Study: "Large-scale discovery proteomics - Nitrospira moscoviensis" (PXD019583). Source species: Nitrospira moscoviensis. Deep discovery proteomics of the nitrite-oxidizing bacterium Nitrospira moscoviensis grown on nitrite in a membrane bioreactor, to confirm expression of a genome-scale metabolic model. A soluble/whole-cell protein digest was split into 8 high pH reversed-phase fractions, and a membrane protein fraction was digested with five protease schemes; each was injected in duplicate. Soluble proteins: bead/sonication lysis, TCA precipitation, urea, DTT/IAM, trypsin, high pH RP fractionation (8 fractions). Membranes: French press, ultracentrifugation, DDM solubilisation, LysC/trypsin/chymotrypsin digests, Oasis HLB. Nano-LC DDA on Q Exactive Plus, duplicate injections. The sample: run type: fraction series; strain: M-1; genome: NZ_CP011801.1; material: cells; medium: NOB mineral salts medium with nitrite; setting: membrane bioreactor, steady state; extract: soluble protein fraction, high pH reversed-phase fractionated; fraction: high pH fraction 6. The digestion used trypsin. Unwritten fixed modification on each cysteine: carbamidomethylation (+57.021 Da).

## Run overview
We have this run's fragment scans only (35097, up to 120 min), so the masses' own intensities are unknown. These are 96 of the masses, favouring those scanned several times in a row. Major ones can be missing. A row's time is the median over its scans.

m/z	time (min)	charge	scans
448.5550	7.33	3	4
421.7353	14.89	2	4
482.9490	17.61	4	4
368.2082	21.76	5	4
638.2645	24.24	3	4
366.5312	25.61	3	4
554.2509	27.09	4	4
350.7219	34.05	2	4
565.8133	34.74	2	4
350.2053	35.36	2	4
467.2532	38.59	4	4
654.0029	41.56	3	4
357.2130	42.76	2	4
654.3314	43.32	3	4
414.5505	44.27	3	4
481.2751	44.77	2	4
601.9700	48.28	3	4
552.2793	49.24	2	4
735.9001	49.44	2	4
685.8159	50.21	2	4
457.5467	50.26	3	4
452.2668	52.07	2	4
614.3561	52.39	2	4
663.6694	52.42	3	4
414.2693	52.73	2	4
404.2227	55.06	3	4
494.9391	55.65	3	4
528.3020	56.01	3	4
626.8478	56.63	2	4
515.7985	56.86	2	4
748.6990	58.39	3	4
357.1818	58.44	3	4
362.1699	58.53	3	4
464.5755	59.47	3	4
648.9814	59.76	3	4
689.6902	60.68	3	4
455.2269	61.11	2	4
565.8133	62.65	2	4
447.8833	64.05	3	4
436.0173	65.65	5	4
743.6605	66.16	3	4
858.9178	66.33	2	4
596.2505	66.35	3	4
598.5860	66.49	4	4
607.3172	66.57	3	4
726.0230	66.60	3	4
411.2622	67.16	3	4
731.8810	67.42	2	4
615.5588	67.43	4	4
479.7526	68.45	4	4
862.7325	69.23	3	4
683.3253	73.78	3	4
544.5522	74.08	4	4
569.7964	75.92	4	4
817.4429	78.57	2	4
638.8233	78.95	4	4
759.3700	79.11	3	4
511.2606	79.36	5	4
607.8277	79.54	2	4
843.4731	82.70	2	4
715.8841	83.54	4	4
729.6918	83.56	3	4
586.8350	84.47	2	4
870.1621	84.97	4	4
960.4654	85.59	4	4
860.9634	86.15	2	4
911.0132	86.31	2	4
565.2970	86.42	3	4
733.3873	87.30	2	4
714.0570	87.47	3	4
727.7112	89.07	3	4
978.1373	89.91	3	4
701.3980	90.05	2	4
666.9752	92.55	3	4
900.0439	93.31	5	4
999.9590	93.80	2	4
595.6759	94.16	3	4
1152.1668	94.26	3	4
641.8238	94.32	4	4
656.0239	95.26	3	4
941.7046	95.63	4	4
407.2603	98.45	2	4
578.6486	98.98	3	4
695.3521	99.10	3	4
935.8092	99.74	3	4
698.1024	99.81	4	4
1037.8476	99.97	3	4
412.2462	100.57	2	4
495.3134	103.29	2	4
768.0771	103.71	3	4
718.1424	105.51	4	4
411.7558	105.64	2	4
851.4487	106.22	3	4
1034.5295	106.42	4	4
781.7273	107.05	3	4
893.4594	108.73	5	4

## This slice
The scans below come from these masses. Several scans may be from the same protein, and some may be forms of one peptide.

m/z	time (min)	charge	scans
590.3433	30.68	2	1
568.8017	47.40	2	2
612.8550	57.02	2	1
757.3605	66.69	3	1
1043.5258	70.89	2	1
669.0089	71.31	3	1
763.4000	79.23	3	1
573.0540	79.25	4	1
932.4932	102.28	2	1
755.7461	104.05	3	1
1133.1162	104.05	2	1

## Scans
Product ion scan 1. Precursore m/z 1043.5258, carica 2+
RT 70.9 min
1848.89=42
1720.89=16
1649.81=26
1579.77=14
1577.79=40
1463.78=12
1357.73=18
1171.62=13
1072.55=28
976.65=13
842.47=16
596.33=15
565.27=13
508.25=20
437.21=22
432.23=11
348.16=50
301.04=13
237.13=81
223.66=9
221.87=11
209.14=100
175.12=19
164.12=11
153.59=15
Sequences that fit:
1) HVEAAGYSVVTEFVGHGIGR via the M+1 peak, very high, 99%
From: Methionine aminopeptidase (map, A0A0K2G9K7)
Fragment matches:
m/z 175.12: y1
m/z 209.14: a2
m/z 237.13: b2
m/z 348.16: b3-H2O
m/z 437.21: b4
m/z 508.25: b5
m/z 565.27: b6
m/z 596.33: y6
m/z 842.47: y8
m/z 1072.55: y10
m/z 1171.62: y11
m/z 1357.73: y13
m/z 1577.79: y15
m/z 1848.89: y18

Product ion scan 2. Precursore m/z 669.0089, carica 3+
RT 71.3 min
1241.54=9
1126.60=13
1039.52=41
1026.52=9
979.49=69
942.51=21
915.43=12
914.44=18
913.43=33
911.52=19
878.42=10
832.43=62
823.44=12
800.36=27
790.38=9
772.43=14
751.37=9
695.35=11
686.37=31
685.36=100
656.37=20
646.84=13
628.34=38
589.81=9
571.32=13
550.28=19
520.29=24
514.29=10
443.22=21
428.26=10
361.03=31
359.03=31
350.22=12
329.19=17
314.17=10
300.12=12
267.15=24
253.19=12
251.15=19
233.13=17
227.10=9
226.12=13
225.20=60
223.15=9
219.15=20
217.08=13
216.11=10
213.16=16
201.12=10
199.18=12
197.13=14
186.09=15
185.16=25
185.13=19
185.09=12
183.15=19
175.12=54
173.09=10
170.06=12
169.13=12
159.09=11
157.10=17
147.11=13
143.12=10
Sequences that fit:
1) GGQDKAENLIFFGGGPIER, very high, 99%
From: Polyamine aminopropyltransferase (speE, A0A0K2GJR7)
Fragment matches:
m/z 175.12: y1
m/z 443.22: QDKA internal
m/z 514.29: y4
m/z 571.32: y5
m/z 628.34: y6
m/z 685.36: y7
m/z 800.36: b8
m/z 832.43: y8
m/z 913.43: b9
m/z 979.49: y9
m/z 1026.52: b10

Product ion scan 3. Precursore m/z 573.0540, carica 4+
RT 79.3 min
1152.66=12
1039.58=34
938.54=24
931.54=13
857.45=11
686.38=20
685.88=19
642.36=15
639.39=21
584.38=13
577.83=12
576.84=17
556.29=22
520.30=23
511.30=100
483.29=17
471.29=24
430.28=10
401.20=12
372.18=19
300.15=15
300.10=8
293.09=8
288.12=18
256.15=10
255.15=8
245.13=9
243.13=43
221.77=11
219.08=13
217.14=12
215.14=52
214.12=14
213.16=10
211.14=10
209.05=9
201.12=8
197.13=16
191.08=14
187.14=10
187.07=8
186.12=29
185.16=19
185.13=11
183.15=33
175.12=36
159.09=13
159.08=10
Sequences that fit:
1) LEELAAQYSMITGELKPAAPR via the M+1 peak, very high, 99%
From: Nicotinate-nucleotide--dimethylbenzimidazole phosphoribosyltransferase (cobT, A0A0K2GCC8)
Fragment matches:
m/z 159.08: TG internal
m/z 175.12: y1
m/z 185.13: LA internal
m/z 187.07: GE internal
m/z 191.08: SM-CO internal
m/z 215.14: a2
m/z 217.14: MI-CO internal
m/z 219.08: SM internal
m/z 243.13: b2
m/z 245.13: MI internal
m/z 255.15: y2-NH3
m/z 256.15: y5(2+)
m/z 288.12: TGE internal
m/z 300.15: GEL internal
m/z 372.18: b3
m/z 401.20: ITGE internal
m/z 511.30: y5
m/z 520.30: y10(2+)
m/z 556.29: b5
m/z 576.84: y11(2+)
m/z 639.39: y6
m/z 642.36: y12(2+)
m/z 685.88: y13(2+)
m/z 686.38: y13(2+) 13C
m/z 938.54: y9
m/z 1039.58: y10
m/z 1152.66: y11

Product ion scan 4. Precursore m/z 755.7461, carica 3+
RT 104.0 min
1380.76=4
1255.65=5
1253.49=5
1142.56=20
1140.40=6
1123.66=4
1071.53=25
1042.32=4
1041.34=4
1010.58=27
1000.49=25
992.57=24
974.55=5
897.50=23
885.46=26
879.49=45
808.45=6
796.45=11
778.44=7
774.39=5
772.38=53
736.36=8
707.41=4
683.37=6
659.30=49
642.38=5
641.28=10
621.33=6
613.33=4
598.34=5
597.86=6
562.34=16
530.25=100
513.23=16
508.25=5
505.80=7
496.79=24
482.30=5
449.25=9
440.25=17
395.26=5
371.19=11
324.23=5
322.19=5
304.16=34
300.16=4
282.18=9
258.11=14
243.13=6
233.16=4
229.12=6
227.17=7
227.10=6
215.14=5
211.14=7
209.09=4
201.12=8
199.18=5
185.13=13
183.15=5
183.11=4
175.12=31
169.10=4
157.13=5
Sequences that fit:
1) APLLSGGSLTILAADLLEPEER, very high, 98%
From: Uncharacterized protein (NITMOv2_3138, A0A0K2GG02)
Fragment matches:
m/z 157.13: LA-CO internal
m/z 169.10: b2
m/z 175.12: y1
m/z 183.11: LS-H2O internal
m/z 183.15: PL-CO internal
m/z 185.13: LA internal
m/z 199.18: LL-CO internal
m/z 201.12: LS internal
m/z 209.09: EP-H2O internal
m/z 211.14: PL internal
m/z 215.14: LT internal
m/z 227.10: EP internal
m/z 227.17: LL internal
m/z 229.12: DL internal
m/z 243.13: LE internal
m/z 258.11: AAD internal
m/z 282.18: b3
m/z 300.16: ADL internal
m/z 304.16: y2
m/z 324.23: PLL internal
m/z 371.19: LAAD internal
m/z 395.26: b4
m/z 482.30: b5
m/z 513.23: y4-NH3
m/z 530.25: y4
m/z 641.28: y5-H2O
m/z 659.30: y5
m/z 683.37: b8
m/z 772.38: y6
m/z 778.44: b9-H2O
m/z 796.45: b9
m/z 879.49: b10-H2O
m/z 885.46: y7
m/z 897.50: b10
m/z 992.57: b11-H2O
m/z 1000.49: y8
m/z 1010.58: b11
m/z 1071.53: y9
m/z 1123.66: b12
m/z 1142.56: y10
m/z 1255.65: y11
m/z 1380.76: b15

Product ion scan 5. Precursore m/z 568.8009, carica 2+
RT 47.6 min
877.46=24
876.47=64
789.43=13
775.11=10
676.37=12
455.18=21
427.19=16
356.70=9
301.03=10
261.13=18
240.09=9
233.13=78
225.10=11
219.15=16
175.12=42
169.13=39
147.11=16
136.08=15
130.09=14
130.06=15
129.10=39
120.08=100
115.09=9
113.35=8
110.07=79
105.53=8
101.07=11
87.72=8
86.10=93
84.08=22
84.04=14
Sequences that fit:
1) M[+15.9949]ISLSETLAR, high, 90%
From: Nicotinate-nucleotide--dimethylbenzimidazole phosphoribosyltransferase (cobT, A0A0K2GCC8)
Fragment matches:
m/z 84.04: immonium E-H2O
m/z 86.10: immonium L/I
m/z 175.12: y1
m/z 233.13: a2
m/z 261.13: b2
m/z 676.37: y6
m/z 789.43: y7
m/z 876.47: y8

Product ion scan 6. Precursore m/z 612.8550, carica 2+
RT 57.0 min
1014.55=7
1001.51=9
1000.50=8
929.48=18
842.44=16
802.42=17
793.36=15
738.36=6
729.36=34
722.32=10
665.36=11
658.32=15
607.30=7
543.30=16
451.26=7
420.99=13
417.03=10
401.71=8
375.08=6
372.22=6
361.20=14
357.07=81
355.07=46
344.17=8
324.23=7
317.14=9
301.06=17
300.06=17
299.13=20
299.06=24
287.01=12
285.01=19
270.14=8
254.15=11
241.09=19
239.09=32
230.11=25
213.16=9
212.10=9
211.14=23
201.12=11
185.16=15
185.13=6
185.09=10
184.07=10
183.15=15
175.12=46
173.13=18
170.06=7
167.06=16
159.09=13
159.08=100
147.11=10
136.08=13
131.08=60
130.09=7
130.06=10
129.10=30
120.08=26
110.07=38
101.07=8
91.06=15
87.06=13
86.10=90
Sequences that fit:
1) LPLVHVDLYR, very high, 99%
From: tRNA threonylcarbamoyladenosine biosynthesis protein TsaE (NITMOv2_4472, A0A0K2GIT3)
Fragment matches:
m/z 86.10: immonium L/I
m/z 110.07: immonium H
m/z 136.08: immonium Y
m/z 175.12: y1
m/z 183.15: a2
m/z 211.14: b2
m/z 324.23: b3
m/z 401.71: y6(2+)
m/z 451.26: y3
m/z 665.36: y5
m/z 802.42: y6
Another precursor seems to contribute: SAASLADM[+15.9949]VWR, 2+, precursor 611.80. Ions: b2 159.08, b3 230.11, b4 317.14, y2 361.20, y4 607.30, y5 722.32, y6 793.36

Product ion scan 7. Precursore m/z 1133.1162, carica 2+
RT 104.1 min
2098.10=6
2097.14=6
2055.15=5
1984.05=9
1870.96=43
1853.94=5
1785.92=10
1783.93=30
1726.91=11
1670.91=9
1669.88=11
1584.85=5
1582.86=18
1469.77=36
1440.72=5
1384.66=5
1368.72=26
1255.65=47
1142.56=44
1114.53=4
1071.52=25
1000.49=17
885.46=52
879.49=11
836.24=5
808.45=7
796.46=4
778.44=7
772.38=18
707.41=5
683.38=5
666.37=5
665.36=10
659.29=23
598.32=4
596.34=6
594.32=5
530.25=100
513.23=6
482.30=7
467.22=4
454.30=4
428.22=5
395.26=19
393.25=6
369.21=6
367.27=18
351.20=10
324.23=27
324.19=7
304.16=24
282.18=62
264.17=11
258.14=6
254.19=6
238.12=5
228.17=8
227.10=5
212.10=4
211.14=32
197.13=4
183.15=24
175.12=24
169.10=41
Same neutral mass as scan 4, in a different charge state and at about the same time. Shared peaks include scan 4's y4, y5, y6, y7, y8, y9, y10 and y11.
Sequences that fit:
1) APLLSGGSLTILAADLLEPEER, very high, 99%
From: Uncharacterized protein (NITMOv2_3138, A0A0K2GG02)
Fragment matches:
m/z 169.10: b2
m/z 175.12: y1
m/z 183.15: PL-CO internal
m/z 211.14: PL internal
m/z 227.10: EP internal
m/z 254.19: a3
m/z 258.14: LSG internal
m/z 264.17: b3-H2O
m/z 282.18: b3
m/z 304.16: y2
m/z 324.23: PLL internal
m/z 367.27: a4
m/z 395.26: b4
m/z 454.30: a5
m/z 482.30: b5
m/z 513.23: y4-NH3
m/z 530.25: y4
m/z 596.34: b7
m/z 659.29: y5
m/z 665.36: b8-H2O
m/z 683.38: b8
m/z 772.38: y6
m/z 778.44: b9-H2O
m/z 796.46: b9
m/z 879.49: b10-H2O
m/z 885.46: y7
m/z 1000.49: y8
m/z 1071.52: y9
m/z 1142.56: y10
m/z 1255.65: y11
m/z 1368.72: y12
m/z 1469.77: y13
m/z 1582.86: y14
m/z 1669.88: y15
m/z 1726.91: y16
m/z 1783.93: y17
m/z 1853.94: y18-NH3
m/z 1870.96: y18
m/z 1984.05: y19
m/z 2097.14: y20

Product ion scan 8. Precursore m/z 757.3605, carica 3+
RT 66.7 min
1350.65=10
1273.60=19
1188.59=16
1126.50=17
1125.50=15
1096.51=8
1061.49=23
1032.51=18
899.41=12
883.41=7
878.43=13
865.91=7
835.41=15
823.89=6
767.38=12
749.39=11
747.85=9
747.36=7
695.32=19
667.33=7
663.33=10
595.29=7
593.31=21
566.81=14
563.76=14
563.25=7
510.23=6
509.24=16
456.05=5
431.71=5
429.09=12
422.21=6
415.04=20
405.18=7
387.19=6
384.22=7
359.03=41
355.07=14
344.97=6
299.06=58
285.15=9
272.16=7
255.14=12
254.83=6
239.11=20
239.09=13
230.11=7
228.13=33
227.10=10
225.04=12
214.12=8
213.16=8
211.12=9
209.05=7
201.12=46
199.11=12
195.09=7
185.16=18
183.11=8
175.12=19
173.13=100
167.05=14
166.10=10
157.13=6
Sequences that fit:
1) GAVFTFAADHGVAM[+15.9949]EGVSAYPR via the M+1 peak, high, 90%
From: Nicotinate-nucleotide--dimethylbenzimidazole phosphoribosyltransferase (cobT, A0A0K2GCC8)
Fragment matches:
m/z 175.12: y1
m/z 228.13: b3
m/z 255.14: y2-NH3
m/z 272.16: y2
m/z 509.24: b10(2+)
m/z 593.31: y5
m/z 663.33: y13-CH4SO(2+)
m/z 695.32: y13(2+)
m/z 749.39: y7
m/z 823.89: y16(2+)
m/z 878.43: y8
m/z 1032.51: y10-CH4SO
m/z 1096.51: y10
m/z 1188.59: y12-CH4SO

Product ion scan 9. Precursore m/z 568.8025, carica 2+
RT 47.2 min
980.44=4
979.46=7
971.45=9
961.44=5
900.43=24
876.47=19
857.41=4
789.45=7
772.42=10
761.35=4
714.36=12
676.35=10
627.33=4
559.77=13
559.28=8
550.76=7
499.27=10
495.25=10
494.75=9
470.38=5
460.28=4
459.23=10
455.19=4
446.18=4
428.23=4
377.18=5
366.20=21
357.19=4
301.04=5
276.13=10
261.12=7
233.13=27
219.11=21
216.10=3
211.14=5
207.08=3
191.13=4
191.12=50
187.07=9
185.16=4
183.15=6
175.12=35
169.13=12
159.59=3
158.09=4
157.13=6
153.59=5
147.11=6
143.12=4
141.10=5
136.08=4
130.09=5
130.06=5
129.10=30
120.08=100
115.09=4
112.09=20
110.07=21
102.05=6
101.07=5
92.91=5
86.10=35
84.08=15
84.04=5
Same precursor as scan 5 and at about the same time. The peaks in common include that scan's b2, y1, y6, y7 and y8.
Sequences that fit:
1) M[+15.9949]ISLSETLAR, very high, 98%
From: Nicotinate-nucleotide--dimethylbenzimidazole phosphoribosyltransferase (cobT, A0A0K2GCC8)
Fragment matches:
m/z 84.04: immonium E-H2O
m/z 86.10: immonium L/I
m/z 102.05: immonium E
m/z 112.09: immonium R-NH3
m/z 158.09: y1-NH3
m/z 175.12: y1
m/z 233.13: a2
m/z 261.12: b2
m/z 460.28: y4
m/z 676.35: y6
m/z 714.36: b7-CH4SO
m/z 772.42: y7-NH3
m/z 789.45: y7
m/z 876.47: y8

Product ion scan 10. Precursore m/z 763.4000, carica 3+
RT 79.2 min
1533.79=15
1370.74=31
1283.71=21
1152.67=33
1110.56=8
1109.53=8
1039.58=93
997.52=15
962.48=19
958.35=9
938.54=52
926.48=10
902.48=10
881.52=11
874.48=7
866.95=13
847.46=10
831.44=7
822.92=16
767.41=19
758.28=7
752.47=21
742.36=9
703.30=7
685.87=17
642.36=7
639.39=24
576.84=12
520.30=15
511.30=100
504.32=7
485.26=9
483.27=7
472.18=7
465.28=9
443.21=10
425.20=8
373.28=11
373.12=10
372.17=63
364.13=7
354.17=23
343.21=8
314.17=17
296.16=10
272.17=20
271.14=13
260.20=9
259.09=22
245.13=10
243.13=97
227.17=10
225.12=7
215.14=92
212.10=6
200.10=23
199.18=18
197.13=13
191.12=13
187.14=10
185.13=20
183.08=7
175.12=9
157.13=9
Sequences that fit:
1) LEELAAQYSMITGELKPAAPR, very high, 99%
From: Nicotinate-nucleotide--dimethylbenzimidazole phosphoribosyltransferase (cobT, A0A0K2GCC8)
Fragment matches:
m/z 157.13: LA-CO internal
m/z 175.12: y1
m/z 185.13: LA internal
m/z 200.10: AQ internal
m/z 215.14: a2
m/z 225.12: b2-H2O
m/z 243.13: b2
m/z 245.13: MI internal
m/z 259.09: EE internal
m/z 271.14: AAQ internal
m/z 272.17: y2
m/z 296.16: ELA-H2O internal
m/z 314.17: ELA internal
m/z 343.21: y3
m/z 354.17: b3-H2O
m/z 372.17: b3
m/z 443.21: EELA internal
m/z 485.26: b4
m/z 511.30: y5
m/z 520.30: y10(2+)
m/z 576.84: y11(2+)
m/z 639.39: y6
m/z 642.36: y12(2+)
m/z 685.87: y13(2+)
m/z 752.47: y7
m/z 767.41: y14(2+)
m/z 822.92: y15-NH3(2+)
m/z 831.44: y15(2+)
m/z 866.95: y16(2+)
m/z 881.52: y8
m/z 902.48: y17(2+)
m/z 938.54: y9
m/z 1039.58: y10
m/z 1152.67: y11
m/z 1283.71: y12
m/z 1370.74: y13
m/z 1533.79: y14

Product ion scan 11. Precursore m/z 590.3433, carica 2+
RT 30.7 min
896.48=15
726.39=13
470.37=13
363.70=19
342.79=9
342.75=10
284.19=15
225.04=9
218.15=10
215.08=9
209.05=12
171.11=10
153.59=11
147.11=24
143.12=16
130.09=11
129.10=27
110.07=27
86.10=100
Sequences that fit:
1) GLILGHGGGSLAK, high, 90%
From: Polyamine aminopropyltransferase (speE, A0A0K2GJR7)
Fragment matches:
m/z 86.10: immonium L/I
m/z 110.07: immonium H
m/z 129.10: y1-H2O
m/z 130.09: y1-NH3
m/z 143.12: a2
m/z 147.11: y1
m/z 171.11: b2
m/z 218.15: y2
m/z 284.19: b3
m/z 363.70: y8(2+)
m/z 726.39: y8
m/z 896.48: y10

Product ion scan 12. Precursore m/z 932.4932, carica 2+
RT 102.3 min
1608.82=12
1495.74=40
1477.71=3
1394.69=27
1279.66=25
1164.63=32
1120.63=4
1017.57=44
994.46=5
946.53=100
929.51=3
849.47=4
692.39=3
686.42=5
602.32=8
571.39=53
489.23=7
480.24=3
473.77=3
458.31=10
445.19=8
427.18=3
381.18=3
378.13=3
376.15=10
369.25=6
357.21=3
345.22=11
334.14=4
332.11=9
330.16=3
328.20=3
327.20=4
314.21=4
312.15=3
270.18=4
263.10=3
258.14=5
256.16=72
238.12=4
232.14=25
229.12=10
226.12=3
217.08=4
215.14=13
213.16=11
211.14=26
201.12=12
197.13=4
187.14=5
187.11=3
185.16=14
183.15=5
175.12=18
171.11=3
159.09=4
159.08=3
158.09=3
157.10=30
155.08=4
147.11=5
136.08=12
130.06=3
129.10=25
Sequences that fit:
1) GVVLTDDFAPYDLLIGR, very high, 99%
From: Polyamine aminopropyltransferase (speE, A0A0K2GJR7)
Fragment matches:
m/z 129.10: a2
m/z 136.08: immonium Y
m/z 157.10: b2
m/z 158.09: y1-NH3
m/z 171.11: IG internal
m/z 175.12: y1
m/z 185.16: VL-CO internal
m/z 187.14: LT-CO internal
m/z 197.13: LT-H2O internal
m/z 201.12: DL-CO internal
m/z 213.16: VL internal
m/z 215.14: LT internal
m/z 217.08: TD internal
m/z 229.12: DL internal
m/z 232.14: y2
m/z 256.16: b3
m/z 263.10: DF internal
m/z 312.15: LTD-H2O internal
m/z 314.21: VLT internal
m/z 328.20: y3-NH3
m/z 330.16: LTD internal
m/z 332.11: TDD internal
m/z 334.14: DFA internal
m/z 345.22: y3
m/z 369.25: b4
m/z 376.15: PYD internal
m/z 378.13: DDF internal
m/z 445.19: LTDD internal
m/z 458.31: y4
m/z 473.77: y8(2+)
m/z 489.23: PYDL internal
m/z 571.39: y5
m/z 602.32: PYDLL internal
m/z 686.42: y6
m/z 849.47: y7
m/z 929.51: y8-NH3
m/z 946.53: y8
m/z 1017.57: y9
m/z 1164.63: y10
m/z 1279.66: y11
m/z 1394.69: y12
m/z 1477.71: y13-H2O
m/z 1495.74: y13
m/z 1608.82: y14

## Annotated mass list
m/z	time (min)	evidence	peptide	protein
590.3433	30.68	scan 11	GLILGHGGGSLAK	speE
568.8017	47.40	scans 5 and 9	M[+15.9949]ISLSETLAR	cobT
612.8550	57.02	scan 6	LPLVHVDLYR	tRNA threonylcarbamoyladenosine biosynthesis protein TsaE (A0A0K2GIT3)
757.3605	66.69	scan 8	GAVFTFAADHGVAM[+15.9949]EGVSAYPR via the M+1 peak	cobT
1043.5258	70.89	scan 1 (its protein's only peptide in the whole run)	HVEAAGYSVVTEFVGHGIGR via the M+1 peak	map (rests on one peptide)
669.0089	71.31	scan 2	GGQDKAENLIFFGGGPIER	speE
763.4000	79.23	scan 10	LEELAAQYSMITGELKPAAPR	cobT
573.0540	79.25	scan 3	LEELAAQYSMITGELKPAAPR via the M+1 peak	cobT
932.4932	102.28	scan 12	GVVLTDDFAPYDLLIGR	speE
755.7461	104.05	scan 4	APLLSGGSLTILAADLLEPEER	Uncharacterized protein (A0A0K2GG02)
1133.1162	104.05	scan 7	APLLSGGSLTILAADLLEPEER	Uncharacterized protein (A0A0K2GG02)

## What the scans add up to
- Scans 2, 11 and 12: 3 peptides of Polyamine aminopropyltransferase (speE, A0A0K2GJR7). These scans cover residues 293-305, 436-454 and 492-508 of its 516 residues.
- Scans 3, 5, 8, 9 and 10: 3 peptides of Nicotinate-nucleotide--dimethylbenzimidazole phosphoribosyltransferase (cobT, A0A0K2GCC8). These scans cover residues 1-10 and 39-81 of its 352 residues.